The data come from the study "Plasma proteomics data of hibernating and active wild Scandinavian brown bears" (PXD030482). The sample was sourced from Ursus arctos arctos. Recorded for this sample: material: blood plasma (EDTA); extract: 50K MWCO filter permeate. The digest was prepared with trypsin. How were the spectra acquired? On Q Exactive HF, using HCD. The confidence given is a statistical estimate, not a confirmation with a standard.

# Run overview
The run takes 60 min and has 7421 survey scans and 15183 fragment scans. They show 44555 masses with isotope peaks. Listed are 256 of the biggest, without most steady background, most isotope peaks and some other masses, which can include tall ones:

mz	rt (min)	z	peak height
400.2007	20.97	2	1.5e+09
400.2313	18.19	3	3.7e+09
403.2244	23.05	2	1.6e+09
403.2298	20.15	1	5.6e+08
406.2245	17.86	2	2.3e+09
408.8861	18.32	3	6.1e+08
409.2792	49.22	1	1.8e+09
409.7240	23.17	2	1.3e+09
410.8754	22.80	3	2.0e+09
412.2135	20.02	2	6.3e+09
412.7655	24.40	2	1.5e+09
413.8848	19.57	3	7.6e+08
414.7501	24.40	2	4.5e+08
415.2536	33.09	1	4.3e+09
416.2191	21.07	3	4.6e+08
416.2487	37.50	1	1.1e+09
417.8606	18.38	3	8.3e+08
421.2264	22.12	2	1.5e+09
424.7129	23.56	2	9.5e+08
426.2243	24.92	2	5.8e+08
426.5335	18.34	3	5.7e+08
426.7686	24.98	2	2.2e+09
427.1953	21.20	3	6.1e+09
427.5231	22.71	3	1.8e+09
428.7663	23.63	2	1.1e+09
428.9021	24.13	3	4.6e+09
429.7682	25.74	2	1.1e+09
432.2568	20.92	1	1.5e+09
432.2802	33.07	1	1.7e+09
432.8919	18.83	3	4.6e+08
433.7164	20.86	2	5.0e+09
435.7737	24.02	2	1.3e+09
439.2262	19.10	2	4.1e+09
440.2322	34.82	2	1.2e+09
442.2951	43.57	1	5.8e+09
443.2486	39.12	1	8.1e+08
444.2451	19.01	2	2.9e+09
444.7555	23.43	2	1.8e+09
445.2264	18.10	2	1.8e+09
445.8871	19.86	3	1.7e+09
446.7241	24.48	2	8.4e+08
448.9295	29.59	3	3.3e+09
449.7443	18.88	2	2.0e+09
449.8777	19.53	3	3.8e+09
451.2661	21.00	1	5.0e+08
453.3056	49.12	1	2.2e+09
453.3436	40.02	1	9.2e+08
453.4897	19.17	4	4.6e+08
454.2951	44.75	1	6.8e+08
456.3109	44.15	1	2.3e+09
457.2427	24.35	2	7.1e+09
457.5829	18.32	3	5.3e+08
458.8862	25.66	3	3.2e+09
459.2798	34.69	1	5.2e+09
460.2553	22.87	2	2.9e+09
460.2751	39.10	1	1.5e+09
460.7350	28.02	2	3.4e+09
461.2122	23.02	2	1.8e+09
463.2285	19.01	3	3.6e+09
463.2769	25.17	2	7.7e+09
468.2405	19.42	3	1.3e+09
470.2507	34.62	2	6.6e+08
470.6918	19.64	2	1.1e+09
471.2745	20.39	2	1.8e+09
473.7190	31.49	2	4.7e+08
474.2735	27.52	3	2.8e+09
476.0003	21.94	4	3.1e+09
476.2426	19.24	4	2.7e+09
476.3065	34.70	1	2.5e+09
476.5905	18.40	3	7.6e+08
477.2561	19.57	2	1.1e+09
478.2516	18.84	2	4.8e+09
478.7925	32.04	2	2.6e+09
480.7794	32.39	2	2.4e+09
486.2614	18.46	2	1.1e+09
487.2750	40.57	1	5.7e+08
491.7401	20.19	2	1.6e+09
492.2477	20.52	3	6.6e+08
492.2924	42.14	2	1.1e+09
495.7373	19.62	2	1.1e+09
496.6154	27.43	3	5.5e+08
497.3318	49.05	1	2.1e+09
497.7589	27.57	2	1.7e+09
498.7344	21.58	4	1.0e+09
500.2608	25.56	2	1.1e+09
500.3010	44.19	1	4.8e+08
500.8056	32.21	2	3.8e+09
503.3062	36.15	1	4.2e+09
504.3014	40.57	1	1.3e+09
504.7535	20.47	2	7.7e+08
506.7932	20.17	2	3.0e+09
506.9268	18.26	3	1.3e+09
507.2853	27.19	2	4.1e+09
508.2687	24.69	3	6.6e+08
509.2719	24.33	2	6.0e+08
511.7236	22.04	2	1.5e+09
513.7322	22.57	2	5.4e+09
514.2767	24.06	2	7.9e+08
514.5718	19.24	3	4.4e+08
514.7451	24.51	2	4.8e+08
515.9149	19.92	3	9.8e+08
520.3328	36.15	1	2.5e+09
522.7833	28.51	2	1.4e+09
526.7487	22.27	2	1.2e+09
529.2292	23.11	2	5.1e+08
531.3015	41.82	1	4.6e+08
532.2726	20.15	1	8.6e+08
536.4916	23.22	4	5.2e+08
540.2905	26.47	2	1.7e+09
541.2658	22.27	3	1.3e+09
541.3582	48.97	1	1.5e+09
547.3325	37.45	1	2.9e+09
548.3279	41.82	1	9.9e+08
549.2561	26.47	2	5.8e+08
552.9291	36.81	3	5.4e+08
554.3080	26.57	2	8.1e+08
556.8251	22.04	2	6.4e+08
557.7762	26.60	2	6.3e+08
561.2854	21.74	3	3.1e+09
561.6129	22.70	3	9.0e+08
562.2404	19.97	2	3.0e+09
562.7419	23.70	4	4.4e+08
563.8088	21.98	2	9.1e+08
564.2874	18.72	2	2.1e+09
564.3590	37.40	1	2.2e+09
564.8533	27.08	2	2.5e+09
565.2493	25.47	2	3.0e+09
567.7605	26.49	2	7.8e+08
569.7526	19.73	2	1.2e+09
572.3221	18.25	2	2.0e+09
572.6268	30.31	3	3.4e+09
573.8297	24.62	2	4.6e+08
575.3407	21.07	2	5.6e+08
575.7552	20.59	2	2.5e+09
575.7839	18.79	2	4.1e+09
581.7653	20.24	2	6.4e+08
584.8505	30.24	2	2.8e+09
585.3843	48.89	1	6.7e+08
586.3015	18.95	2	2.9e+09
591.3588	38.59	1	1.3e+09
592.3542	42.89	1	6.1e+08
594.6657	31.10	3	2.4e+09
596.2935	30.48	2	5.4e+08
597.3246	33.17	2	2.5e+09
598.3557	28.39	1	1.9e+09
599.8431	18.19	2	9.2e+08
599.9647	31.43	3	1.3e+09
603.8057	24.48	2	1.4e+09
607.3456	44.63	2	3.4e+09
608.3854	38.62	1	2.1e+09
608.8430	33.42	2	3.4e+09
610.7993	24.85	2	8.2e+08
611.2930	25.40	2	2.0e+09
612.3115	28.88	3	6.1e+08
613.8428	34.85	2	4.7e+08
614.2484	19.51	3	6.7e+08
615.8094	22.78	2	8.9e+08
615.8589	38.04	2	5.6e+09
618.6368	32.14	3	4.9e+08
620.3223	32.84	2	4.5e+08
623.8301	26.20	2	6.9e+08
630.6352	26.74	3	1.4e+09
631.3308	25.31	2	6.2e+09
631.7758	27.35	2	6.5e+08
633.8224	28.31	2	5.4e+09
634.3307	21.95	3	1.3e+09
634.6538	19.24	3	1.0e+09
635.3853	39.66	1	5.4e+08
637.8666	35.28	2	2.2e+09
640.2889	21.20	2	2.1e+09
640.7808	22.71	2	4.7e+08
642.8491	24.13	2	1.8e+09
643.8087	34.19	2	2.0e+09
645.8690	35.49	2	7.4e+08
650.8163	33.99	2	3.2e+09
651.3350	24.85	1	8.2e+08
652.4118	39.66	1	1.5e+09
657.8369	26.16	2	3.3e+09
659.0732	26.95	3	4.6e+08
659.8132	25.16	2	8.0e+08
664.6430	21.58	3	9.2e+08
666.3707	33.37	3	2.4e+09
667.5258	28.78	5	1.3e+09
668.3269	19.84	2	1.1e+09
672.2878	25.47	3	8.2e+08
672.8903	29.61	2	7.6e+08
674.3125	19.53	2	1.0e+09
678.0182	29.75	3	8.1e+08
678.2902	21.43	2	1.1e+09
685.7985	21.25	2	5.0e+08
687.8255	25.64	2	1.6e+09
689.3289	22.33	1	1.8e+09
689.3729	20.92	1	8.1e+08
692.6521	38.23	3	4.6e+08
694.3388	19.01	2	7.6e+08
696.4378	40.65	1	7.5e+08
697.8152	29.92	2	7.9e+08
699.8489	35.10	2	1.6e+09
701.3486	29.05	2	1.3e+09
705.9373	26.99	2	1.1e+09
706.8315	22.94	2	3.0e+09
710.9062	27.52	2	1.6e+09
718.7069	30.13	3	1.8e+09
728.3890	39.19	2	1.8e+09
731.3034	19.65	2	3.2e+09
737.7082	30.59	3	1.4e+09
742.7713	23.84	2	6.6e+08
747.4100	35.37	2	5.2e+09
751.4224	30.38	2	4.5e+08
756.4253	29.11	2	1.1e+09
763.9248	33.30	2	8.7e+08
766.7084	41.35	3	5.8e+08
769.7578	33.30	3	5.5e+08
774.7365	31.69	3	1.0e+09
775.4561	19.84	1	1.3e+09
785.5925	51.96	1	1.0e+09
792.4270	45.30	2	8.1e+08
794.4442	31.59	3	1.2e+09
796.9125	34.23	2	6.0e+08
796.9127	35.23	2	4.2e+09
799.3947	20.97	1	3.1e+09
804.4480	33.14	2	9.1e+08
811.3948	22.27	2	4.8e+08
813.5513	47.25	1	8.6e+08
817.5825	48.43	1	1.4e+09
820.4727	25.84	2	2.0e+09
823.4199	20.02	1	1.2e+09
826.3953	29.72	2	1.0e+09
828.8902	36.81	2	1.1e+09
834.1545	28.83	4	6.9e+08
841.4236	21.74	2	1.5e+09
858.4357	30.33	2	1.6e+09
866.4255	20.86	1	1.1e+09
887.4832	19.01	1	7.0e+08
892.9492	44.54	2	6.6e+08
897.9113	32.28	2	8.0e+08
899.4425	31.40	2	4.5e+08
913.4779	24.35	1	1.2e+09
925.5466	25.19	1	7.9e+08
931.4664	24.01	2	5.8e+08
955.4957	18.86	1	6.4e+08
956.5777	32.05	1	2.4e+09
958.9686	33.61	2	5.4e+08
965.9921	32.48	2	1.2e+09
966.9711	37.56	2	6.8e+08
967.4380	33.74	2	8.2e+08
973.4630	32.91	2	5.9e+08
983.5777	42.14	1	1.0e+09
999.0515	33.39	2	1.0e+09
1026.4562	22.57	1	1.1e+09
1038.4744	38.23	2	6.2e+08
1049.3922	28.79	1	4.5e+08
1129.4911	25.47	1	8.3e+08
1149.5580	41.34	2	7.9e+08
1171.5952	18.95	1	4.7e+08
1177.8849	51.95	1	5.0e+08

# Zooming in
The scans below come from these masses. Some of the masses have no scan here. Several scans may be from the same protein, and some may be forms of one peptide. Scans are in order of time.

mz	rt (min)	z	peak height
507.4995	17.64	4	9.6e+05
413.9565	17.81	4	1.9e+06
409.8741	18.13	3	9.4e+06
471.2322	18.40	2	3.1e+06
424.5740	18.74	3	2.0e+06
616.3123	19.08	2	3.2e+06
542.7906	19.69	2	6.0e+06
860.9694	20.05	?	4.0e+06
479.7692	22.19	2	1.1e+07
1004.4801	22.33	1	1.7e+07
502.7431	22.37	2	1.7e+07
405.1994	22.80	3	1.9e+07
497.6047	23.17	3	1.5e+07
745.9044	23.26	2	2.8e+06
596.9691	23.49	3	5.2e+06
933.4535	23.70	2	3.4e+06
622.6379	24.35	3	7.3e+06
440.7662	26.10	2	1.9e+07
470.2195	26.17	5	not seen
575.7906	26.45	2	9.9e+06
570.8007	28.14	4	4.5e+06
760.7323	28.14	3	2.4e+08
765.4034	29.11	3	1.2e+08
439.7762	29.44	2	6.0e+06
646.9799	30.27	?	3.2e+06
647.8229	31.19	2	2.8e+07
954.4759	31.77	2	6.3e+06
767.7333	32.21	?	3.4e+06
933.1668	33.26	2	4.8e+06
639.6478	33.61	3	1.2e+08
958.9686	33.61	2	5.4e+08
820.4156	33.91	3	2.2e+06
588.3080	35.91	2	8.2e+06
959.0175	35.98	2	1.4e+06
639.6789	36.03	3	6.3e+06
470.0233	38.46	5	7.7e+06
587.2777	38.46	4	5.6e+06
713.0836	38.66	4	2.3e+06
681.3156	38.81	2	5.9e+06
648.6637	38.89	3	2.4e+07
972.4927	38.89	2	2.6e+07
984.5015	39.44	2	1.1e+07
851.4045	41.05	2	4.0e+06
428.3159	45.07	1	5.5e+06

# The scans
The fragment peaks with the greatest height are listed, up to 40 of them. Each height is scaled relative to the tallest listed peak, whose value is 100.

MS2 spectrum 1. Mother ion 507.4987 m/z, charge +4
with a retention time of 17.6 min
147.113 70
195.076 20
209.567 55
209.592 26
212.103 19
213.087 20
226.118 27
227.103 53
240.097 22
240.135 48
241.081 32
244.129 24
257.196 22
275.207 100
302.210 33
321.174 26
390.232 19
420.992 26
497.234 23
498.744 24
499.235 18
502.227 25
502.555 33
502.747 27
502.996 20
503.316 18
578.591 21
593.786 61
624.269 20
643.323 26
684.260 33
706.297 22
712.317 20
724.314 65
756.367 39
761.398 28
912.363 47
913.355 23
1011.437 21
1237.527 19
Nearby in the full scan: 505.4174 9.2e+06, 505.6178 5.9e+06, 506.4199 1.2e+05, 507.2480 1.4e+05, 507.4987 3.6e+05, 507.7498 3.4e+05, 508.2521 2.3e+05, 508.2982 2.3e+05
Peptide call: QEEKPEVSSNHEEIDKK selected as M+1
Confidence: secure, 99%
From: SPARC (SPARCL1, A0A452SMM0, Ursus americanus)
Peak identities:
ion	m/z
y1+ +K	147.11
y2+ +K	275.21
y3+ +D	390.23
y4+ +I	503.32
y6+ +EE	761.40
y10++	593.79
y11++ +V	643.32
y13++ +PE	756.37
y2-H2O+	257.20
b2-H2O+	240.10
b2-NH3+	241.08
b4-H2O+	497.23
b6-NH3+	724.31
parent-H2O++++	502.75
parent-NH3++++	503.00
int(PE)	227.10
int(DK)	244.13

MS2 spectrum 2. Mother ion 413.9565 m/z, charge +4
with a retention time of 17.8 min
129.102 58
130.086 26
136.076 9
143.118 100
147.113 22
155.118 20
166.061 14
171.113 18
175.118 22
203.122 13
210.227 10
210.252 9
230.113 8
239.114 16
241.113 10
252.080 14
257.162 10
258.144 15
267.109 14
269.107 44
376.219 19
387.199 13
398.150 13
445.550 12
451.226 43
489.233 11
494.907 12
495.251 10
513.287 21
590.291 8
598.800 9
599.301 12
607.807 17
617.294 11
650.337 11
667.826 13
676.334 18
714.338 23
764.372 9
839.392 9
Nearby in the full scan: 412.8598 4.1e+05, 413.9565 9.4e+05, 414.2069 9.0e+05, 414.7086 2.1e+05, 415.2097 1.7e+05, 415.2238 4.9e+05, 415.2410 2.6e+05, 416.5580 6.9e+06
Peptide call: AVMHEALHNHHTQK
Confidence: secure, 99%
From: Ig-like domain-containing protein (A0A452RR23, Ursus americanus)
Peak identities:
ion	m/z
y1+ +K	147.11
y3+ +TQ	376.22
y5+ +HH	650.34
y6+ +N	764.37
y7++ +H	451.23
y10++ +EAL	607.81
y11++ +H	676.33
y12+++ +M	494.91
b2+ +AV	171.11
y1-H2O+	129.10
y1-NH3+	130.09
y2-H2O+	257.16
y2-NH3+	258.14
y10-H2O++	598.80
y10-NH3++	599.30
y11-NH3++	667.83
a2+	143.12
int(TQ)	230.11
int(HT)	239.11
int(MH-CO)	241.11
int(HE)	267.11
int(MH)	269.11
int(MHE)	398.15

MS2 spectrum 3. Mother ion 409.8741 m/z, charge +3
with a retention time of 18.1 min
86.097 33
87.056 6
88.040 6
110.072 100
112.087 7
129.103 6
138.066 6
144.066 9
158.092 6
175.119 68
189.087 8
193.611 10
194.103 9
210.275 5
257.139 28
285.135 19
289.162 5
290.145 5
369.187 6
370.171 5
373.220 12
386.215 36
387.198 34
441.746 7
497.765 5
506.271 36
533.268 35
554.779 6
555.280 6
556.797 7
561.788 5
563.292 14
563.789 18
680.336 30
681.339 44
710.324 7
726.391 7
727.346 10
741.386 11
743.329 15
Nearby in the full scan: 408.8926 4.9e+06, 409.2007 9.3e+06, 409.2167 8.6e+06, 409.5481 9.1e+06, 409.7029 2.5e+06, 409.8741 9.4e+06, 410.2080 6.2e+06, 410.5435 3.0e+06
Peptide call: DTERPSGVPNR
Confidence: favoured, 75%
Peak identities:
ion	m/z
y1+ +R	175.12
y2+ +N	289.16
y3+ +P	386.22
y3++	193.61
y7+	726.39
y8++ +R	441.75
y9++ +E	506.27
y10++ +T	556.80
b7+	743.33
y1-NH3+	158.09
y3-NH3+	369.19
a1+	88.04
a2+	189.09
int(TER)	387.20
N immonium	87.06
R-NH3 immonium	112.09

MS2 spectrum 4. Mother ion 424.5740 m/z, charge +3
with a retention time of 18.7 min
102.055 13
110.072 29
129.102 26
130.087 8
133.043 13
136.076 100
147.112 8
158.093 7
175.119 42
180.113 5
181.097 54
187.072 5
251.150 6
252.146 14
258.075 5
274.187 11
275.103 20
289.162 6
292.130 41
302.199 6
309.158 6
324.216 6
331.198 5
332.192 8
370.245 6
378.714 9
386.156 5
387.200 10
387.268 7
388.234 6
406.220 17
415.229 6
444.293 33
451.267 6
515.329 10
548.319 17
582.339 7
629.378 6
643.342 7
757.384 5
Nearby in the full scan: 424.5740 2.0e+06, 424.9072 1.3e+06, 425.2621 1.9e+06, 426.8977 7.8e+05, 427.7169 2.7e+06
Peptide call: KAAVSGENAGLVR
Confidence: secure, 99%
From: Inter-alpha-trypsin inhibitor heavy chain H1 (ITIH1, A0A8M1FNZ0, Ursus maritimus)
Peak identities:
ion	m/z
y1+ +R	175.12
y2+ +V	274.19
y3+ +L	387.27
y4+ +G	444.29
y5+ +A	515.33
y6+ +N	629.38
b4+	370.25
b7+ +SGE	643.34
b8+ +N	757.38
y1-NH3+	158.09
E immonium	102.06

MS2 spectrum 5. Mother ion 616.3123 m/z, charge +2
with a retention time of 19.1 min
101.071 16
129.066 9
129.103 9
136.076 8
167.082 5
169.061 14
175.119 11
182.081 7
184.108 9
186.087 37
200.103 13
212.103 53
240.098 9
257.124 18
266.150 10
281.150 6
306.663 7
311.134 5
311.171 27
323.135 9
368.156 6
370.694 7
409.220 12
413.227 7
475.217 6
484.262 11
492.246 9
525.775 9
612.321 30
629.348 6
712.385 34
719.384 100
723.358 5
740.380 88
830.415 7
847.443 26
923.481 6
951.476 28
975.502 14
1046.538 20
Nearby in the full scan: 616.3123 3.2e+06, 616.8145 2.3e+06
Peptide call: ARGQAQQPNVY
Confidence: secure, 99%
From: Ig-like domain-containing protein (A0A452RR23, Ursus americanus)
Peak identities:
ion	m/z
y1+ +Y	182.08
y2+ +V	281.15
y4+ +PN	492.25
b4+	413.23
b5+ +A	484.26
b6+ +Q	612.32
b6++	306.66
b7+ +Q	740.38
b7++	370.69
b9+ +PN	951.48
b10++ +V	525.78
y4-NH3+	475.22
b7-NH3+	723.36
a7+	712.39
a9+	923.48
int(GQA)	257.12
int(PNV)	311.17
Q immonium	101.07
Y immonium	136.08

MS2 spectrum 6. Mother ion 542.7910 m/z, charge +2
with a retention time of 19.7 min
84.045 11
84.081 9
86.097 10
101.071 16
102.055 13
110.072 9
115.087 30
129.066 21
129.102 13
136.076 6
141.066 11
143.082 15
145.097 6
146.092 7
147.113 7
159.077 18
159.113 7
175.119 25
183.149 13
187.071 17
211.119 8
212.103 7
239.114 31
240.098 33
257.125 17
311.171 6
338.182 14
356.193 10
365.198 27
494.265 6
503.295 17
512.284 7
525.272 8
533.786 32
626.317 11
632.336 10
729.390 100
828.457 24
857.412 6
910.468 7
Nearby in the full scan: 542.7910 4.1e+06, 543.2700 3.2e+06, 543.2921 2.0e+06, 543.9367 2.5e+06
Peptide call: QQVPETNIR
Confidence: secure, 99%
From: Ig-like domain-containing protein (A0A452RR23, Ursus americanus)
Peak identities:
ion	m/z
y1+ +R	175.12
y4+ +TNI	503.30
y5+ +E	632.34
y6+ +P	729.39
y6++	365.20
y7+ +V	828.46
b2+ +QQ	257.13
b3+ +V	356.19
b8+	910.47
b2-H2O+	239.11
b2-NH3+	240.10
b3-H2O+	338.18
a1+	101.07
parent-H2O++	533.79
E-H2O immonium	84.05
L/I immonium	86.10
E immonium	102.06

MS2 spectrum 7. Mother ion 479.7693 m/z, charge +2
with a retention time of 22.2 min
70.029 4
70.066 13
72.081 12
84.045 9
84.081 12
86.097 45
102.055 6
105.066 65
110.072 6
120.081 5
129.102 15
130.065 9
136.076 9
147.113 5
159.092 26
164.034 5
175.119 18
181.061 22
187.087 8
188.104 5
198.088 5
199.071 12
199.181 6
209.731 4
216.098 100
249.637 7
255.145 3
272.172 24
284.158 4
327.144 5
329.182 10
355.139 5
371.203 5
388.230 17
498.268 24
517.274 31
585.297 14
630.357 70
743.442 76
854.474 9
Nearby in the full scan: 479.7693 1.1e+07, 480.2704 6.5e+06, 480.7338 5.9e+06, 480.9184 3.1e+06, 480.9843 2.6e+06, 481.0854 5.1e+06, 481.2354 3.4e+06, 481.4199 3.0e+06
Peptide call: SQILENVR
Confidence: secure, 98%
From: Inter-alpha-trypsin inhibitor heavy chain H1 (ITIH1, A0A8M1FNZ0, Ursus maritimus)
Peak identities:
ion	m/z
y1+ +R	175.12
y3+ +NV	388.23
y4+ +E	517.27
y5+ +L	630.36
y6+ +I	743.44
b2+ +SQ	216.10
b3+ +I	329.18
y3-NH3+	371.20
y7-NH3+	854.47
b2-H2O+	198.09
b2-NH3+	199.07
a2+	188.10
V immonium	72.08
E-H2O immonium	84.05
L/I immonium	86.10
E immonium	102.06

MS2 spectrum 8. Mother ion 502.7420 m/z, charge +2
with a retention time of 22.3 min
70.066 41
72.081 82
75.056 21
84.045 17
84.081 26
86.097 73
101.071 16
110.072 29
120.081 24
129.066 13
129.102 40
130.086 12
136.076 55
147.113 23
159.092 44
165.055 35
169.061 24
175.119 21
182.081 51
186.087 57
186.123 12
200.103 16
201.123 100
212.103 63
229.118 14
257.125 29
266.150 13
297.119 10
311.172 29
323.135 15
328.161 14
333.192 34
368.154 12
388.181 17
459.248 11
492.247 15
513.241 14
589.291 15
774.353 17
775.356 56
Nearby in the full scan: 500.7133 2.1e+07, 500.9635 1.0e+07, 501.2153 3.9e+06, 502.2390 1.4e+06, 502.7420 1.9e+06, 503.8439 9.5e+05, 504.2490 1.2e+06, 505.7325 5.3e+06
Compared with scan 5, this peptide measures about 227.14 Da lighter. The peaks in common include that scan's y1+ and y4+. Shifted by that mass: that scan's b4+ to 186.09 (b2+ here), b5+ to 257.13 (b3+ here), b7+ to 513.24 (b5+ here).
Peptide call: GQAQQPNVY
Confidence: secure, 98%
From: Ig-like domain-containing protein (A0A452RR23, Ursus americanus)
Peak identities:
ion	m/z
y1+ +Y	182.08
y4+ +PNV	492.25
b2+ +GQ	186.09
b3+ +A	257.13
b5+ +QQ	513.24
b2-NH3+	169.06
b4-NH3+	368.15
int(PNV)	311.17
int(QAQ)	328.16
P immonium	70.07
V immonium	72.08
Q-NH3 immonium	84.05
Q immonium	101.07
Y immonium	136.08

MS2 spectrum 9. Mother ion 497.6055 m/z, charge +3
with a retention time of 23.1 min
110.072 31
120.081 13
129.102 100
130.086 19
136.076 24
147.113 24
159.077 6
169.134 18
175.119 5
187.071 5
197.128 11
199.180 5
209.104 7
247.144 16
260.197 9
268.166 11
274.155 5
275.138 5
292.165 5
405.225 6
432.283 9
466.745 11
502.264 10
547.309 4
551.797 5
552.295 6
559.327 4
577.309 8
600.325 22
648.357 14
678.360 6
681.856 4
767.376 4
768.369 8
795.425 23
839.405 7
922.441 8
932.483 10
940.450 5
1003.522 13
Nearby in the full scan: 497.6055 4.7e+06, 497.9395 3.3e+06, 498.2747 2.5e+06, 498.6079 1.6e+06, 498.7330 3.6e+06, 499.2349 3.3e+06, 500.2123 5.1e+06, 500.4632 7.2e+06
Peptide call: KYPVAHFTDATLK
Confidence: secure, 99%
From: Serpin family G member 1 (SERPING1, A0A452R6N4, Ursus americanus)
Peak identities:
ion	m/z
y1+ +K	147.11
y2+ +L	260.20
y4+ +AT	432.28
y5+ +D	547.31
y5++	274.16
y6+ +T	648.36
y7+ +F	795.43
y8+ +H	932.48
y8++	466.75
y9+ +A	1003.52
y9++	502.26
y10++ +V	551.80
y11++ +P	600.33
y12++ +Y	681.86
b2+ +KY	292.17
b5+ +PVA	559.33
y1-H2O+	129.10
y1-NH3+	130.09
b2-NH3+	275.14
int(DA-CO)	159.08
int(PV-CO)	169.13
int(DA)	187.07
int(PV)	197.13
int(AH)	209.10
int(PVA)	268.17
int(PVAH)	405.23
int(PVAHF)	552.30
H immonium	110.07
F immonium	120.08
Y immonium	136.08

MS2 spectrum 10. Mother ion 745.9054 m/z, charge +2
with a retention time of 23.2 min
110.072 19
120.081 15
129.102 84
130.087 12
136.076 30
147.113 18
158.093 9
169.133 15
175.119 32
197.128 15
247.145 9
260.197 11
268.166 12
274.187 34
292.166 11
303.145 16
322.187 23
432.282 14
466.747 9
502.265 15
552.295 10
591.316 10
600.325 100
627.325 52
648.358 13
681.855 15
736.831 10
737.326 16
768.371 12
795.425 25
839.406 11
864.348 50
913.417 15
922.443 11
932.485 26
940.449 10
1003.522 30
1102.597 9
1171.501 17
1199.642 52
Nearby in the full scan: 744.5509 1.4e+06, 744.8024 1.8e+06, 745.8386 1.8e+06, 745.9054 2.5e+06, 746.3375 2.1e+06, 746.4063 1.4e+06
The same neutral mass as scan 9, at another charge and at about the same time. The peaks in common include that scan's y6+, y7+, y8+, y8++, y9+, y9++, y11++ and y12++.
Peptide call: KYPVAHFTDATLK
Confidence: secure, 99%
From: Serpin family G member 1 (SERPING1, A0A452R6N4, Ursus americanus)
Peak identities:
ion	m/z
y1+ +K	147.11
y2+ +L	260.20
y4+ +AT	432.28
y6+ +TD	648.36
y7+ +F	795.43
y8+ +H	932.49
y8++	466.75
y9+ +A	1003.52
y9++	502.27
y10+ +V	1102.60
y11+ +P	1199.64
y11++	600.33
y12++ +Y	681.86
b2+ +KY	292.17
y1-H2O+	129.10
y1-NH3+	130.09
y11-H2O++	591.32
int(PV-CO)	169.13
int(PV)	197.13
int(PVA)	268.17
int(PVAHF)	552.30
H immonium	110.07
F immonium	120.08
Y immonium	136.08

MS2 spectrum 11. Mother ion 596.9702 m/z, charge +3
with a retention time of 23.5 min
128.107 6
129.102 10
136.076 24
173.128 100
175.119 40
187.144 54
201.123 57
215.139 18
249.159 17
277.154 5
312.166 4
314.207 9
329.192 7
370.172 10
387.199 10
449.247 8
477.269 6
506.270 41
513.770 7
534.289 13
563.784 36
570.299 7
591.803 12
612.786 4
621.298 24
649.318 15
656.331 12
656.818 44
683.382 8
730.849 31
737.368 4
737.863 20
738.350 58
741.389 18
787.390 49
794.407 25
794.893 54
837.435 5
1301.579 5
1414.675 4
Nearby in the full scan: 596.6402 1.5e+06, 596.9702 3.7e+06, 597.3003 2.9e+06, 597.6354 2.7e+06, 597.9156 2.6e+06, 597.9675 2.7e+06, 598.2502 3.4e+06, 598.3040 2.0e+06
Peptide call: unidentified

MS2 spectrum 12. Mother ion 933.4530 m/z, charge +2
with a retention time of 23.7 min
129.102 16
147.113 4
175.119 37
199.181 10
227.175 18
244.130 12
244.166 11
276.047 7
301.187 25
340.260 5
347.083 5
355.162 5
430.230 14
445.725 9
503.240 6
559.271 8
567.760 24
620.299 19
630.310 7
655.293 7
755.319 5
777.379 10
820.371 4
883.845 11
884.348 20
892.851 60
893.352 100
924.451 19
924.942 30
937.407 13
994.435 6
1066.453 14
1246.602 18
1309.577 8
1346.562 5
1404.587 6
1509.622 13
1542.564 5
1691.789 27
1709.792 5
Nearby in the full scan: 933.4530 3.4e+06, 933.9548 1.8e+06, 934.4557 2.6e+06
Peptide call: LLIYNDENRN(deam)SGVSDR
Confidence: favoured, 75%
Also possible: LLIYNDEN(deam)RNSGVSDR [outside chance, 15%]
The site of the modification is ambiguous.
From: Ig-like domain-containing protein (A0A452QJG8, Ursus americanus)
Peak identities, taking the likeliest candidate:
ion	m/z
y1+ +R	175.12
y6+	620.30
y9++ +NRN(deam)	503.24
y10++ +E	567.76
y14++	820.37
b2+ +LL	227.18
b3+ +I	340.26
b10+	1246.60
b15+	1691.79
y12-NH3+	1346.56
y13-NH3+	1509.62
y13-NH3++	755.32
a2+	199.18
parent-H2O++	924.45
parent-NH3++	924.94
int(SGV)	244.13

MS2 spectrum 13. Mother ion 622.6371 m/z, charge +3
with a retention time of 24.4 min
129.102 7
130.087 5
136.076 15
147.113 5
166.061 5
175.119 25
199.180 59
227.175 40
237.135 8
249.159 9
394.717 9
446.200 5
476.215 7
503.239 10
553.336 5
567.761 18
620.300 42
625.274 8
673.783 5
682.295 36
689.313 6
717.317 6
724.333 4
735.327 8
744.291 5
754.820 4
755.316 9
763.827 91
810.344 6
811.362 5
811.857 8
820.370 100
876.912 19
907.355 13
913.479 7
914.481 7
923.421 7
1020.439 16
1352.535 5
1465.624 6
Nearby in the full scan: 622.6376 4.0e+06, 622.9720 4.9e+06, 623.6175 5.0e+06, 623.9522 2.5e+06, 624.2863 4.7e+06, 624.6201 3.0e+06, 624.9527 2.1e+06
Peptide call: LLIYNDENRN(deam)SGVSDR
Confidence: secure, 98%
From: Ig-like domain-containing protein (A0A452QJG8, Ursus americanus)
Peak identities:
ion	m/z
y1+ +R	175.12
y6+	620.30
y7+ +N(deam)	735.33
y9++ +NR	503.24
y10++ +E	567.76
y11++ +D	625.27
y12++ +N	682.30
y13++ +Y	763.83
y14++ +I	820.37
y15++ +L	876.91
b2+ +LL	227.18
y7-H2O+	717.32
y12-NH3++	673.78
y13-H2O++	754.82
y13-NH3++	755.32
y14-H2O++	811.36
y14-NH3++	811.86
a2+	199.18
Y immonium	136.08

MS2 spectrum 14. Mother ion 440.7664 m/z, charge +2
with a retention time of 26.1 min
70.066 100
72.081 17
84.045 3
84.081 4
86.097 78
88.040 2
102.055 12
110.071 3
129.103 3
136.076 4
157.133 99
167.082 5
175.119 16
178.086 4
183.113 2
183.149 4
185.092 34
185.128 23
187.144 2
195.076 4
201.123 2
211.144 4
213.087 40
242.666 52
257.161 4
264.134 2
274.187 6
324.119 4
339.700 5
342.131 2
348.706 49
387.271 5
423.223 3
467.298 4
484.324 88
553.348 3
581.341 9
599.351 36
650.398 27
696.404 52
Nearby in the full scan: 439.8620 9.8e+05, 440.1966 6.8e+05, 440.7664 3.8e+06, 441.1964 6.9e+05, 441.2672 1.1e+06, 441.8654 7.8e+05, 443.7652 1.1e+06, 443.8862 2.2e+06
Peptide call: ALPS(fo)PIVR
Confidence: probable, 90%
From: Ig-like domain-containing protein (A0A452RR23, Ursus americanus)
Peak identities:
ion	m/z
y1+ +R	175.12
y2+ +V	274.19
y3+ +I	387.27
y4+ +P	484.32
y4++	242.67
y5+ +S(fo)	599.35
y6+ +P	696.40
y6++	348.71
b2+ +AL	185.13
y2-NH3+	257.16
y4-NH3+	467.30
y5-H2O+	581.34
y6-H2O++	339.70
a2+	157.13
int(LP-CO)	183.15
int(PS(fo)-CO)	185.09
int(PS(fo)-H2O)	195.08
int(LP)	211.14
int(PS(fo))	213.09
int(LPS(fo)P)	423.22
P immonium	70.07
V immonium	72.08
L/I immonium	86.10

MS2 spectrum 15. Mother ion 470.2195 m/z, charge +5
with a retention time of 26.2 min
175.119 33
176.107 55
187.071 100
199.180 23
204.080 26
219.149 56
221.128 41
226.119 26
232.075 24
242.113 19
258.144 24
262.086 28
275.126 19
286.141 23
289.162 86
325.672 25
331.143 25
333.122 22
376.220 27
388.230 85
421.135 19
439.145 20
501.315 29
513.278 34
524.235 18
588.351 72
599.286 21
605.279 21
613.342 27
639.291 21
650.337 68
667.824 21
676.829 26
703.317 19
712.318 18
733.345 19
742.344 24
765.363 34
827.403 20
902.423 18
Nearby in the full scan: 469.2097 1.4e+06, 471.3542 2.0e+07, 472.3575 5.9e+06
Peptide call: GEVFTC(cam)AVMHEALHN(deam)HHTQK
Confidence: secure, 99%
From: Ig-like domain-containing protein (A0A452RR23, Ursus americanus)
Peak identities:
ion	m/z
y3+ +TQK	376.22
y4+ +H	513.28
y5+ +H	650.34
y5++	325.67
y6+ +N(deam)	765.36
y7+ +H	902.42
y11++	676.83
y12++ +M	742.34
y14++ +AV	827.40
y15+++ +C(cam)	605.28
b2+ +GE	187.07
b3+ +V	286.14
y10-H2O++	599.29
y11-H2O++	667.82
y12-H2O++	733.35
a3+	258.14
int(C(cam)AV)	331.14
int(TC(cam)A)	333.12

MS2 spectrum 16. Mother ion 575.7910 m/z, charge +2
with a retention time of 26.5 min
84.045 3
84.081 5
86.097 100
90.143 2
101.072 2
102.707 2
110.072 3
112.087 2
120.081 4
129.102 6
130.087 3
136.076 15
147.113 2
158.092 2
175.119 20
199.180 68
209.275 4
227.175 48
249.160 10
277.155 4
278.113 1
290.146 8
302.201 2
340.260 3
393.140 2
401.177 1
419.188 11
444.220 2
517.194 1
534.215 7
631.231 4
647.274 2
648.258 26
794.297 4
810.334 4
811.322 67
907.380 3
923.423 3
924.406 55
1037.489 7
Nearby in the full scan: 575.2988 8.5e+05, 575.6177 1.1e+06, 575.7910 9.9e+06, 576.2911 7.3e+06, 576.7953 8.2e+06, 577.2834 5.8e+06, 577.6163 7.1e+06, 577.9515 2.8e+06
Peptide call: LLIYNDEN(deam)R
Confidence: secure, 99%
From: Ig-like domain-containing protein (A0A452QJG8, Ursus americanus)
Peak identities:
ion	m/z
y1+ +R	175.12
y2+ +N(deam)	290.15
y3+ +E	419.19
y4+ +D	534.22
y5+ +N	648.26
y6+ +Y	811.32
y7+ +I	924.41
y8+ +L	1037.49
b2+ +LL	227.18
b3+ +I	340.26
y1-NH3+	158.09
y3-H2O+	401.18
y4-NH3+	517.19
y5-NH3+	631.23
y6-NH3+	794.30
y7-NH3+	907.38
a2+	199.18
int(IY-CO)	249.16
int(IY)	277.16
int(YN)	278.11
int(YND)	393.14
E-H2O immonium	84.05
L/I immonium	86.10
R-NH3 immonium	112.09
Y immonium	136.08

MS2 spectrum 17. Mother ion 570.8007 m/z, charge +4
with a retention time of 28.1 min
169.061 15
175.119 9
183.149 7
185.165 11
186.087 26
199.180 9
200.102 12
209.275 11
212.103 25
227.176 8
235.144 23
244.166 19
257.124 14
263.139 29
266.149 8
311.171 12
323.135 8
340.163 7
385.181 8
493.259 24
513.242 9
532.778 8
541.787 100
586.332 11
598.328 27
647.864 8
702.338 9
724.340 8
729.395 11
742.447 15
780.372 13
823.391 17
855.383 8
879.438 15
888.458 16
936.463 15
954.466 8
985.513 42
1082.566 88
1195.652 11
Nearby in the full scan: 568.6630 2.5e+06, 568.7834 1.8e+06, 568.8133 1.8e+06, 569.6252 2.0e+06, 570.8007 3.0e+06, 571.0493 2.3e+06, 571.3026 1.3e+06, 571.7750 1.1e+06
Against scan 8, this peptide measures about 1275.70 Da heavier. Shared peaks include scan 8's b2+, b3+ and b5+.
Peptide call: GQAQQPNVYVLPPPRDEMIK
Confidence: secure, 99%
From: Ig-like domain-containing protein (A0A452RR23, Ursus americanus)
Peak identities:
ion	m/z
y7+	888.46
y8+ +P	985.51
y8++	493.26
y9+ +P	1082.57
y9++	541.79
y10+ +L	1195.65
y10++	598.33
y11++ +V	647.86
y12++ +Y	729.40
b2+ +GQ	186.09
b3+ +A	257.12
b4+ +Q	385.18
b5+ +Q	513.24
b7+ +PN	724.34
y9-H2O++	532.78
b2-NH3+	169.06
int(QA)	200.10
int(PN)	212.10
int(VY-CO)	235.14
int(VY)	263.14
int(PNV)	311.17
int(QPN)	340.16

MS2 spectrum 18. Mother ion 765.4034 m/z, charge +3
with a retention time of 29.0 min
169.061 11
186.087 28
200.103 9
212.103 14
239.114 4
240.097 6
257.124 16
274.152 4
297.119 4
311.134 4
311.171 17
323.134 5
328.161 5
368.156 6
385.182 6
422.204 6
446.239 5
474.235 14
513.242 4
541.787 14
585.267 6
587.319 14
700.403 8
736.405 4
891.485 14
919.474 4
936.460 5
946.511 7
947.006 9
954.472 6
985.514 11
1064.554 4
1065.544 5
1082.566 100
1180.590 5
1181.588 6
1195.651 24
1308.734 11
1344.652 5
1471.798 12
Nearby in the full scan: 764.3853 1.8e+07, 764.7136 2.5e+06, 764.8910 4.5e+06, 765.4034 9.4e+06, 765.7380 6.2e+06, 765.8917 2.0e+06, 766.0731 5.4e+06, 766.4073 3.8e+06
Peptide call: no confident match

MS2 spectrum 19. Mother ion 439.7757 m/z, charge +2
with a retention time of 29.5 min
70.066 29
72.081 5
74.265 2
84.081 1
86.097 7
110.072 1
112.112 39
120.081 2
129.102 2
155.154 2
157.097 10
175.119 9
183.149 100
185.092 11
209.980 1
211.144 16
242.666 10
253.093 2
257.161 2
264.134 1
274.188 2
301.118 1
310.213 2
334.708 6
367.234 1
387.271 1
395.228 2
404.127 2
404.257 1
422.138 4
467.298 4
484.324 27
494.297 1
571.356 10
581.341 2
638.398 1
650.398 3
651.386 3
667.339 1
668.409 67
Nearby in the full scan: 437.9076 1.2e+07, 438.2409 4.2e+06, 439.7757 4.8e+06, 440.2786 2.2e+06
Relative to scan 14, the neutral mass is about 1.98 Da lighter. Shared peaks include that scan's y1+, y2+, y3+, y4+ and y4++.
Peptide call: (+26)-ALPSPIVR
Confidence: favoured, 70%
From: Ig-like domain-containing protein (A0A452RR23, Ursus americanus), if the peptide is right
Peak identities:
ion	m/z
y1+ +R	175.12
y2+ +V	274.19
y3+ +I	387.27
y4+ +P	484.32
y4++	242.67
y5+ +S	571.36
y6+ +P	668.41
y6++	334.71
b2+ +(+26)-AL	211.14
b4+ +PS	395.23
y2-NH3+	257.16
y4-NH3+	467.30
y6-H2O+	650.40
y6-NH3+	651.39
a2+	183.15
a4+	367.23
int(PS-CO)	157.10
int(PS)	185.09
int(PIV)	310.21
int(PSPIV)	494.30
P immonium	70.07
V immonium	72.08
L/I immonium	86.10

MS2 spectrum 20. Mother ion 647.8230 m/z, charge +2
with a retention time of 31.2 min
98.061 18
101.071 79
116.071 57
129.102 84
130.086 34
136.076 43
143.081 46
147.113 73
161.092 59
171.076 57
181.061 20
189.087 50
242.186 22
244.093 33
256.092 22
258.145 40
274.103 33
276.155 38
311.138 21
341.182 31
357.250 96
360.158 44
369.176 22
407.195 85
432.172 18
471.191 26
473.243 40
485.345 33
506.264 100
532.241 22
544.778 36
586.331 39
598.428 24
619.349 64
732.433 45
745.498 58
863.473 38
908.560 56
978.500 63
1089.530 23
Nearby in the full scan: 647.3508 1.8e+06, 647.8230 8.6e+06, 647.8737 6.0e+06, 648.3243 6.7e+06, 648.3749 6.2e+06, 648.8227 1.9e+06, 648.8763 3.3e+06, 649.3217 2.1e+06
Peptide call: STQDMLIVMEK
Confidence: secure, 99%
From: Serpin family G member 1 (SERPING1, A0A452R6N4, Ursus americanus)
Peak identities:
ion	m/z
y1+ +K	147.11
y2+ +E	276.16
y3+ +M	407.20
y4+ +V	506.26
y5+ +I	619.35
y6+ +L	732.43
y7+ +M	863.47
y8+ +D	978.50
b2+ +ST	189.09
b4+ +QD	432.17
y1-H2O+	129.10
y1-NH3+	130.09
y2-H2O+	258.15
y9-NH3+	1089.53
y9-H2O++	544.78
b2-H2O+	171.08
a2+	161.09
int(QD)	244.09
int(DML)	360.16
int(DMLI)	473.24
Q immonium	101.07
Likely also present: ESGLYFLKPLK [z=2] - b3+ 274.10, y3+ 357.25, y4+ 485.35, y5+ 598.43, y6+ 745.50, y7+ 908.56

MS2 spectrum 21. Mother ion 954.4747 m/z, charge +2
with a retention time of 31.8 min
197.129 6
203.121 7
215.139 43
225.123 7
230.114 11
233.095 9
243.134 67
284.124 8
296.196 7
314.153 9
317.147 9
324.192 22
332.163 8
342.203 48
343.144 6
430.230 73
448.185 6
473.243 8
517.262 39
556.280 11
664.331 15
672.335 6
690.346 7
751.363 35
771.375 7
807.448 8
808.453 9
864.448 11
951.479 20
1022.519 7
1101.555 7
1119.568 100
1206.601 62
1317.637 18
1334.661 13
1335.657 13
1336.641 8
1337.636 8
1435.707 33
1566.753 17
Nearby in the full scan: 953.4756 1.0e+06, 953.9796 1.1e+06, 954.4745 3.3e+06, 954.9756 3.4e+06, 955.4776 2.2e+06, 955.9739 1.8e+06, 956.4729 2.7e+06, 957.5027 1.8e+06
Peptide call: EIVMTQSPASLSFSPGEK
Confidence: favoured, 75%
Peak identities:
ion	m/z
y4+	430.23
y5+ +S	517.26
y6+ +F	664.33
y7+ +S	751.36
y8+ +L	864.45
y9+ +S	951.48
y10+ +A	1022.52
y11+ +P	1119.57
y12+ +S	1206.60
y13+ +Q	1334.66
y14+ +T	1435.71
y15+ +M	1566.75
b2+ +EI	243.13
b3+ +V	342.20
b4+ +M	473.24
y11-H2O+	1101.56
y13-NH3+	1317.64
b2-H2O+	225.12
b3-H2O+	324.19
b5-H2O+	556.28
b7-H2O+	771.38
a2+	215.14
int(TQ)	230.11
int(MT)	233.10
int(PGE)	284.12
int(VMT-H2O)	314.15
int(TQS)	317.15
int(VMT)	332.16
int(MTQS)	448.19
y13+ isotope	1335.66

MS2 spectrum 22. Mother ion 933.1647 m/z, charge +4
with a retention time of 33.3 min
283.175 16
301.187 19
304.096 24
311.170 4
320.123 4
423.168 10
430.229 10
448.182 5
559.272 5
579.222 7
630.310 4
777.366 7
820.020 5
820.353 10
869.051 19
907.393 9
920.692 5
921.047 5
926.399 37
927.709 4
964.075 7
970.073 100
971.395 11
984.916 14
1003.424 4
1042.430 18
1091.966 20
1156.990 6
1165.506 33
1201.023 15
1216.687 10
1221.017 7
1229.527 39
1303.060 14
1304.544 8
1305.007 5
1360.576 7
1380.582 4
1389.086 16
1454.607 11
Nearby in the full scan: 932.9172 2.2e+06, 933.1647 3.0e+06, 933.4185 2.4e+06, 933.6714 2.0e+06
Peptide call: unknown

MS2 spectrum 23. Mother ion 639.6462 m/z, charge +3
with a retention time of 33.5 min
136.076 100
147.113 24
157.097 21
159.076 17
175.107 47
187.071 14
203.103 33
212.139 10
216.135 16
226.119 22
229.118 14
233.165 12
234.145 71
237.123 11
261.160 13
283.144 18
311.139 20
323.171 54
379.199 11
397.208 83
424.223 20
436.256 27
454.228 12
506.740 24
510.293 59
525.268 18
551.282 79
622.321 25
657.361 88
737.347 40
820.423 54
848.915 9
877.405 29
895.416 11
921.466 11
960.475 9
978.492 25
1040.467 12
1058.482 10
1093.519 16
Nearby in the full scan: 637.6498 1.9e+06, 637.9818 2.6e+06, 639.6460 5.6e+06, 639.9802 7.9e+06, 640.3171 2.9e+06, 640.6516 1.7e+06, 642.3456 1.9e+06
Peptide call: TTPPQLDADGTYFLYSK
Confidence: secure, 99%
From: Ig-like domain-containing protein (A0A452RR23, Ursus americanus)
Peak identities:
ion	m/z
y1+ +K	147.11
y2+ +S	234.15
y4+ +LY	510.29
y5+ +F	657.36
y6+ +Y	820.42
y7+ +T	921.47
y8+ +G	978.49
y9+ +D	1093.52
b2+ +TT	203.10
b4+ +PP	397.21
b5+ +Q	525.27
y2-H2O+	216.14
y8-H2O+	960.48
y15-H2O++	848.92
b4-H2O+	379.20
a2+	175.11
int(GT)	159.08
int(DA)	187.07
int(PQ)	226.12
int(LD)	229.12
int(FL-CO)	233.17
int(FL)	261.16
int(YF-CO)	283.14
int(YF)	311.14
int(PPQ)	323.17
int(YFL)	424.22
int(PPQL)	436.26
int(PQLD)	454.23
int(PPQLD)	551.28
int(PPQLDA)	622.32
Y immonium	136.08

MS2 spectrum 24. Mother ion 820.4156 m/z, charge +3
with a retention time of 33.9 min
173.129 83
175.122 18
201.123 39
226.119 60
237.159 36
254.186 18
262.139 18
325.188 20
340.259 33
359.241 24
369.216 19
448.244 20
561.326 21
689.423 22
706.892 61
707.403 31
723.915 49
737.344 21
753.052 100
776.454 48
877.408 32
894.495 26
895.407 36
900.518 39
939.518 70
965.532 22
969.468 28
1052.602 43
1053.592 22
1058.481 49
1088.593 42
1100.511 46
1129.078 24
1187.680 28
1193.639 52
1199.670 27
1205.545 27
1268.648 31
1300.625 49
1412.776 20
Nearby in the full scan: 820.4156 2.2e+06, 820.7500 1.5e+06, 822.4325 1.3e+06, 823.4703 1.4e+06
Compared with scan 23, the neutral mass is about 542.31 Da heavier. Moved by the same mass: scan 23's y1+ to 689.42 (y6+ here), y2+ to 776.45 (y7+ here), y4+ to 1052.60 (y9+ here), y5+ to 1199.67 (y10+ here).
Peptide call: TTPPQLDADGTYFLYSKLSVDK
Confidence: probable, 90%
From: Ig-like domain-containing protein (A0A452RR23, Ursus americanus)
Peak identities:
ion	m/z
y2+ +DK	262.14
y4+ +SV	448.24
y5+ +L	561.33
y6+ +K	689.42
y7+ +S	776.45
y8+ +Y	939.52
y9+ +L	1052.60
y10+ +F	1199.67
y20++	1129.08
y20+++	753.05

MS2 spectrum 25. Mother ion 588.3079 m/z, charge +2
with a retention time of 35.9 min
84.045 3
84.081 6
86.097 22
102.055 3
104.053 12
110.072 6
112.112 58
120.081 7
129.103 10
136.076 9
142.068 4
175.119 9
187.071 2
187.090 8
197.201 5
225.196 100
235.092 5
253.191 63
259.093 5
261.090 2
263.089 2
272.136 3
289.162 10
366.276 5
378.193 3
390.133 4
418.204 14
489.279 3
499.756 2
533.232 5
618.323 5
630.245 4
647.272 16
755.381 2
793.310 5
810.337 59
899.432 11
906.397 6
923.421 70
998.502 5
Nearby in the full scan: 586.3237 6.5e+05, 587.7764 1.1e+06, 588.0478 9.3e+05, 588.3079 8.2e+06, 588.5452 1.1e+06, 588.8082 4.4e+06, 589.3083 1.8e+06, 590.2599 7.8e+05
Peptide call: (+26)-LLIYNDENR
Confidence: probable, 85%
From: Ig-like domain-containing protein (A0A452QJG8, Ursus americanus)
Peak identities:
ion	m/z
y1+ +R	175.12
y2+ +N	289.16
y3+ +E	418.20
y4+ +D	533.23
y5+ +N	647.27
y6+ +Y	810.34
y7+ +I	923.42
b2+ +(+26)-LL	253.19
b3+ +I	366.28
y2-NH3+	272.14
y5-NH3+	630.25
y6-NH3+	793.31
y7-NH3+	906.40
a1+	112.11
a2+	225.20
E-H2O immonium	84.05
L/I immonium	86.10
E immonium	102.06
Y immonium	136.08

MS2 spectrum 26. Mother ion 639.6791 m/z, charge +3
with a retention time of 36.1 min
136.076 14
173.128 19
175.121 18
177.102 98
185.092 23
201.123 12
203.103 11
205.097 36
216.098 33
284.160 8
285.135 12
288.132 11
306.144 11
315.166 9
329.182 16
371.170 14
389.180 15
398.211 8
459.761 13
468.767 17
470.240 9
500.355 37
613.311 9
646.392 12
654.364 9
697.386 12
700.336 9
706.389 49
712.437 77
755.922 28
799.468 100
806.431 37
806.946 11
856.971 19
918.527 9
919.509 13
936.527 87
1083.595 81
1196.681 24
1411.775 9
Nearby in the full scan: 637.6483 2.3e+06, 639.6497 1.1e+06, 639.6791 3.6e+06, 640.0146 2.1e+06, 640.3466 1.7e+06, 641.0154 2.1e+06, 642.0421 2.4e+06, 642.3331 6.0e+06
Peptide call: GFTTVSQIFHSPDLVIR
Confidence: secure, 99%
From: Serpin family G member 1 (SERPING1, A0A452R6N4, Ursus americanus)
Peak identities:
ion	m/z
y1+ +R	175.12
y4+ +LVI	500.36
y6+ +PD	712.44
y7+ +S	799.47
y8+ +H	936.53
y8++	468.77
y9+ +F	1083.60
y10+ +I	1196.68
y12+ +SQ	1411.78
y12++	706.39
y13++ +V	755.92
y15++ +TT	856.97
b2+ +GF	205.10
b3+ +T	306.14
y8-NH3+	919.51
y8-H2O++	459.76
y11-NH3++	654.36
y12-H2O++	697.39
b3-H2O+	288.13
b4-H2O+	389.18
b13-H2O++	700.34
a2+	177.10
int(TV-CO)	173.13
int(SP)	185.09
int(TV)	201.12
int(TT)	203.10
int(SQ)	216.10
int(FH)	285.14
int(VSQ)	315.17
int(SQI)	329.18

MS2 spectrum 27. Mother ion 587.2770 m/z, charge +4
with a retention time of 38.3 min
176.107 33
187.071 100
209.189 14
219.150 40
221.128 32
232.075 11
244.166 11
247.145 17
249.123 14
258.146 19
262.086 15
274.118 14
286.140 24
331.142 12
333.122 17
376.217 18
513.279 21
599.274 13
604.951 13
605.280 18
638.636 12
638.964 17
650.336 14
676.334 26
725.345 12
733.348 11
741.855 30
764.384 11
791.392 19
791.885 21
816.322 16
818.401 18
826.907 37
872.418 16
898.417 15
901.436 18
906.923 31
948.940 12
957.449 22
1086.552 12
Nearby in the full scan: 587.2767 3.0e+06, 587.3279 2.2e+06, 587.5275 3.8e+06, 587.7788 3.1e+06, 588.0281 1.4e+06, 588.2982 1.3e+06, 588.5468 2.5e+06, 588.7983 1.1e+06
Against scan 15, the neutral mass is about 0.98 Da lighter. Recurring here: that scan's b2+, b3+, y3+, y4+ and y5+. Moved by the same mass, divided by the ion's charge: that scan's y6+ to 764.38, y7+ to 901.44, y11++ to 676.33, y12++ to 741.86, y14++ to 826.91.
Peptide call: GEVFTC(cam)AVMHEALHNHHTQK
Confidence: secure, 99%
From: Ig-like domain-containing protein (A0A452RR23, Ursus americanus)
Peak identities:
ion	m/z
y3+ +TQK	376.22
y4+ +H	513.28
y5+ +H	650.34
y6+ +N	764.38
y7+ +H	901.44
y11++	676.33
y12++ +M	741.86
y13++ +V	791.39
y14++ +A	826.91
y15++ +C(cam)	906.92
y15+++	604.95
y16++ +T	957.45
y16+++	638.64
b2+ +GE	187.07
b3+ +V	286.14
y12-NH3++	733.35
y14-NH3++	818.40
y15-NH3++	898.42
y16-NH3++	948.94
a3+	258.15
int(VF-CO)	219.15
int(FT-CO)	221.13
int(C(cam)A)	232.08
int(VF)	247.15
int(FT)	249.12
int(TC(cam))	262.09
int(C(cam)AV)	331.14
int(TC(cam)A)	333.12
y15+++ isotope	605.28

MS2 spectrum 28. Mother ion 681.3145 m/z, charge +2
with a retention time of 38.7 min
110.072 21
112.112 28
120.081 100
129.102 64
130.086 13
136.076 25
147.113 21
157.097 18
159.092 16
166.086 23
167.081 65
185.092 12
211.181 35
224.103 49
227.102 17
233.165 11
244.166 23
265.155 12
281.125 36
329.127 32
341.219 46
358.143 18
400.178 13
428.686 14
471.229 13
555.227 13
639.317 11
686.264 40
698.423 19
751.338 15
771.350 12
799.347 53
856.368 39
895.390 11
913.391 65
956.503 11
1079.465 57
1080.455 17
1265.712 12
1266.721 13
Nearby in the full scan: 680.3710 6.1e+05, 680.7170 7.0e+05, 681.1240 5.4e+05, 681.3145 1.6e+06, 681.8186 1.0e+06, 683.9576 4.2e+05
Peptide call: C(cam)PAPEMLGGPSVF
Confidence: secure, 98%
From: Ig-like domain-containing protein (A0A452RR23, Ursus americanus)
Peak identities:
ion	m/z
y1+ +F	166.09
y2+ +V	265.16
b3+ +C(cam)PA	329.13
b5+ +PE	555.23
b6+ +M	686.26
b7+ +L	799.35
b8+ +G	856.37
b9+ +G	913.39
b11-H2O+	1079.47
a7+	771.35
int(PS-CO)	157.10
int(PS-H2O)	167.08
int(PS)	185.09
int(PE)	227.10
int(PEM)	358.14
int(PEML)	471.23
int(PAPEML)	639.32
F immonium	120.08

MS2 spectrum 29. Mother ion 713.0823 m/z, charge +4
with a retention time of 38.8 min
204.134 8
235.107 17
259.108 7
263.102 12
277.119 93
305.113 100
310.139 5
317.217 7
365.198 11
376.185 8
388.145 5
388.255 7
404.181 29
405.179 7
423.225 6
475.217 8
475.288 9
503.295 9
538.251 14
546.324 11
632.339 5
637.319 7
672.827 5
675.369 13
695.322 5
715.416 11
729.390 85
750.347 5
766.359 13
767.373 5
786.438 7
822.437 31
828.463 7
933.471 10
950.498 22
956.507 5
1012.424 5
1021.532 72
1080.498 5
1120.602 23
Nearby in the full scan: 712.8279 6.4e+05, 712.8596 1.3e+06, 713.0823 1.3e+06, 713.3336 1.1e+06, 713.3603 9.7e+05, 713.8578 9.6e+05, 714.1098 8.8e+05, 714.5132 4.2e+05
Peptide call: DFYPPDIDVEWQSN(deam)GQQVPETNIR selected as M+1
Confidence: favoured, 80%
From: Ig-like domain-containing protein (A0A452RR23, Ursus americanus), if the peptide is right
Peak identities:
ion	m/z
y4+	503.30
y5+ +E	632.34
y6+ +P	729.39
y6++	365.20
y7+ +V	828.46
y8+ +Q	956.51
b2+ +DF	263.10
a2+	235.11
int(PPD)	310.14
int(QSN(deam)G)	388.15
int(PPDI)	423.23
int(PPDID)	538.25
int(PPDIDV)	637.32

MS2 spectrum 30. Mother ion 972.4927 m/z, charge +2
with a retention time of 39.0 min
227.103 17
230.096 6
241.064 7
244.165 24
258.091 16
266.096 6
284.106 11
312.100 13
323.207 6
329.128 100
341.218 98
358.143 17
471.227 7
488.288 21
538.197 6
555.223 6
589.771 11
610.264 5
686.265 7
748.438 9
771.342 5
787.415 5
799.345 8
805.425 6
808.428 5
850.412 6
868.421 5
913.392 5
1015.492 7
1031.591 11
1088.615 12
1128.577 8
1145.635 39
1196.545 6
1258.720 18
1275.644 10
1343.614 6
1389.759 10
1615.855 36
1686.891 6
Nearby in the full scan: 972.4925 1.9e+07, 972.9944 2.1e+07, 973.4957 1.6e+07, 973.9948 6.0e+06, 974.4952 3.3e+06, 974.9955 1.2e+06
Compared with scan 28, the neutral mass is about 582.36 Da heavier. Shared peaks include that scan's b3+, b5+, b6+, b7+ and b9+. Shifted by that mass: scan 28's y1+ to 748.44 (y6+ here).
Peptide call: C(cam)PAPEMLGGPSVFIFPPK
Confidence: secure, 99%
From: Ig-like domain-containing protein (A0A452RR23, Ursus americanus)
Peak identities:
ion	m/z
y2+ +PK	244.17
y3+ +P	341.22
y4+ +F	488.29
y6+ +FI	748.44
y9+ +PSV	1031.59
y10+ +G	1088.62
y11+ +G	1145.64
y12+ +L	1258.72
y13+ +M	1389.76
y15+ +PE	1615.86
y15++	808.43
y16+ +A	1686.89
b2+ +C(cam)P	258.09
b3+ +A	329.13
b5+ +PE	555.22
b6+ +M	686.27
b7+ +L	799.35
b9+ +GG	913.39
b12+ +PSV	1196.55
b13+ +F	1343.61
y3-H2O+	323.21
a2+	230.10
int(PE)	227.10
int(PEM)	358.14
int(PEML)	471.23

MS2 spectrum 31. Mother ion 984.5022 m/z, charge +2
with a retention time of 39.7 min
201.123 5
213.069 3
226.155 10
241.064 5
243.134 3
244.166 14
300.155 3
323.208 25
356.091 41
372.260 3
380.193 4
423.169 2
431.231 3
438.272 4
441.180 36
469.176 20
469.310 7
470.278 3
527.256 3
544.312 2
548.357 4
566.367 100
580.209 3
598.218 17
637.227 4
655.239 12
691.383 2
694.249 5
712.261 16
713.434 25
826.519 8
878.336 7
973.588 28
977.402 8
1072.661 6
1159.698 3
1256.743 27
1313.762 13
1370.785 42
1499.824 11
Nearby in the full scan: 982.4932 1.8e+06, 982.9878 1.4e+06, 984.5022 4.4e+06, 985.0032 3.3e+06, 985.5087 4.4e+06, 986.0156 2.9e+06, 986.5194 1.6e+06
Peptide call: C(pyrocam)PDLEGGPSVFIFPPKPK
Confidence: favoured, 75%
From: a variant or close relative of Ig-like domain-containing protein (A0A452RR23, Ursus americanus), if the peptide is right
Peak identities:
ion	m/z
y2+ +PK	244.17
y3+ +K	372.26
y4+ +P	469.31
y5+ +P	566.37
y6+ +F	713.43
y7+ +I	826.52
y8+ +F	973.59
y9+ +V	1072.66
y10+ +S	1159.70
y11+ +P	1256.74
y12+ +G	1313.76
y13+ +G	1370.79
y14+ +E	1499.82
b2+ +C(pyrocam)P	241.06
b3+ +D	356.09
b4+ +L	469.18
b5+ +E	598.22
b6+ +G	655.24
b7+ +G	712.26
y2-H2O+	226.16
b5-H2O+	580.21
b6-H2O+	637.23
b7-H2O+	694.25
b9-H2O+	878.34
b10-H2O+	977.40
a2+	213.07
a4+	441.18
int(LE)	243.13
int(LEG)	300.16
int(PPK)	323.21
int(PSVF)	431.23
int(FPPK)	470.28
int(PSVFI)	544.31
int(PSVFIF)	691.38

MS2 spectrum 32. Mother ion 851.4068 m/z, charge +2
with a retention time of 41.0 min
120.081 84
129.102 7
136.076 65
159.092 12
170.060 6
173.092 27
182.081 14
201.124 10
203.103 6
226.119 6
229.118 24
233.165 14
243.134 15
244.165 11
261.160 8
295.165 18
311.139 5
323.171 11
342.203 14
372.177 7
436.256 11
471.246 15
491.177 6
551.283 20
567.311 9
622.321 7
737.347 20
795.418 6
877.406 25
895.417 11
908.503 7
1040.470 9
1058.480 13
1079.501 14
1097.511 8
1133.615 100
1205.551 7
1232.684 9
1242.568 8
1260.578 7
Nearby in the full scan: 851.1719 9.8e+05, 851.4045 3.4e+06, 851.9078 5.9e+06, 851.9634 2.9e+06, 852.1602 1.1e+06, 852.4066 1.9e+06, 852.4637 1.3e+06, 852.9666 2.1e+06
Peptide call: TTPPQLDADGTYFLY
Confidence: probable, 85%
From: Ig-like domain-containing protein (A0A452RR23, Ursus americanus)
Peak identities:
ion	m/z
y1+ +Y	182.08
y2+ +L	295.17
b2+ +TT	203.10
b11+	1097.51
b12+ +Y	1260.58
b11-H2O+	1079.50
b12-H2O+	1242.57
int(PPQ)	323.17
int(PPQL)	436.26
int(PPQLD)	551.28
int(PPQLDA)	622.32
F immonium	120.08
Y immonium	136.08

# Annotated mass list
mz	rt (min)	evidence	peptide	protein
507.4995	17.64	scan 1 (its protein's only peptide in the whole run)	QEEKPEVSSNHEEIDKK selected as M+1	SPARCL1 (rests on one peptide)
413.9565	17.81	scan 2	AVMHEALHNHHTQK	Ig-like domain-containing protein (A0A452RR23)
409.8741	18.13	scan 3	DTERPSGVPNR (uncertain)	-
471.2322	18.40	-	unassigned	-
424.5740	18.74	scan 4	KAAVSGENAGLVR	ITIH1
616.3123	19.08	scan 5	ARGQAQQPNVY	Ig-like domain-containing protein (A0A452RR23)
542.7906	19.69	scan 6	QQVPETNIR	Ig-like domain-containing protein (A0A452RR23)
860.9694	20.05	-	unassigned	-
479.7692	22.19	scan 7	SQILENVR	ITIH1
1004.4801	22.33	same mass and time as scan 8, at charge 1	GQAQQPNVY	Ig-like domain-containing protein (A0A452RR23)
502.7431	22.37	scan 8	GQAQQPNVY	Ig-like domain-containing protein (A0A452RR23)
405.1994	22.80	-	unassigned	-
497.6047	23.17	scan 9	KYPVAHFTDATLK	SERPING1
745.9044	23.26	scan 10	KYPVAHFTDATLK	SERPING1
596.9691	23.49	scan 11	unassigned	-
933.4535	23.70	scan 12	LLIYNDENRN(deam)SGVSDR (site uncertain)	Ig-like domain-containing protein (A0A452QJG8)
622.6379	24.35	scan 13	LLIYNDENRN(deam)SGVSDR	Ig-like domain-containing protein (A0A452QJG8)
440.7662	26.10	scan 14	ALPS(fo)PIVR	Ig-like domain-containing protein (A0A452RR23)
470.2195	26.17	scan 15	GEVFTC(cam)AVMHEALHN(deam)HHTQK	Ig-like domain-containing protein (A0A452RR23)
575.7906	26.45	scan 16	LLIYNDEN(deam)R	Ig-like domain-containing protein (A0A452QJG8)
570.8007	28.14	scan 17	GQAQQPNVYVLPPPRDEMIK	Ig-like domain-containing protein (A0A452RR23)
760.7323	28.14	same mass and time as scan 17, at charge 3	GQAQQPNVYVLPPPRDEMIK	Ig-like domain-containing protein (A0A452RR23)
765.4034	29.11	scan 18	unassigned	-
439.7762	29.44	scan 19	(+26)-ALPSPIVR (uncertain)	Ig-like domain-containing protein (A0A452RR23), if the peptide is right
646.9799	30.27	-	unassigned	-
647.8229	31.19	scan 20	STQDMLIVMEK	SERPING1
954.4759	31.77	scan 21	EIVMTQSPASLSFSPGEK (uncertain)	-
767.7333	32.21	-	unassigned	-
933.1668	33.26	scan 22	unassigned	-
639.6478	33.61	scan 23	TTPPQLDADGTYFLYSK	Ig-like domain-containing protein (A0A452RR23)
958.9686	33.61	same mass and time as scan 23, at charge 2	TTPPQLDADGTYFLYSK	Ig-like domain-containing protein (A0A452RR23)
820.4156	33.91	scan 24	TTPPQLDADGTYFLYSKLSVDK	Ig-like domain-containing protein (A0A452RR23)
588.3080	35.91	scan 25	(+26)-LLIYNDENR	Ig-like domain-containing protein (A0A452QJG8)
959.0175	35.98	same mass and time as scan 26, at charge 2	GFTTVSQIFHSPDLVIR	SERPING1
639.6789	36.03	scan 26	GFTTVSQIFHSPDLVIR	SERPING1
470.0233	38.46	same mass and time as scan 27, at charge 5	GEVFTC(cam)AVMHEALHNHHTQK	Ig-like domain-containing protein (A0A452RR23)
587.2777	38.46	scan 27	GEVFTC(cam)AVMHEALHNHHTQK	Ig-like domain-containing protein (A0A452RR23)
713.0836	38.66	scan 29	DFYPPDIDVEWQSN(deam)GQQVPETNIR selected as M+1 (uncertain)	Ig-like domain-containing protein (A0A452RR23), if the peptide is right
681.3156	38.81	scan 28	C(cam)PAPEMLGGPSVF	Ig-like domain-containing protein (A0A452RR23)
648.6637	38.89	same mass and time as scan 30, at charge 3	C(cam)PAPEMLGGPSVFIFPPK	Ig-like domain-containing protein (A0A452RR23)
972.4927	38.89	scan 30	C(cam)PAPEMLGGPSVFIFPPK	Ig-like domain-containing protein (A0A452RR23)
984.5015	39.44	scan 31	C(pyrocam)PDLEGGPSVFIFPPKPK (uncertain)	a variant or close relative of Ig-like domain-containing protein (A0A452RR23), if the peptide is right
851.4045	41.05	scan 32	TTPPQLDADGTYFLY	Ig-like domain-containing protein (A0A452RR23)
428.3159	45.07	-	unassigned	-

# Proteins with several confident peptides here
- Scans 2, 5, 6, 8, 14, 15, 17, 23, 24, 27, 28, 30 and 32: 12 peptides of Ig-like domain-containing protein (A0A452RR23, Ursus americanus). These scans cover residues 131-148, 227-234, 239-260, 286-316 and 322-341 of its 396 residues. Scans 19, 29 and 31 may belong here too.
- Scans 4 and 7: 2 peptides of Inter-alpha-trypsin inhibitor heavy chain H1 (ITIH1, A0A8M1FNZ0, Ursus maritimus). These scans cover residues 124-136 and 413-420 of its 910 residues.
- Scans 9, 10, 20 and 26: 3 peptides of Serpin family G member 1 (SERPING1, A0A452R6N4, Ursus americanus). These scans cover residues 218-234, 341-353 and 417-427 of its 512 residues.
- Scans 12, 13, 16 and 25: 2 peptides of Ig-like domain-containing protein (A0A452QJG8, Ursus americanus). These scans cover residues 72-87 of its 221 residues.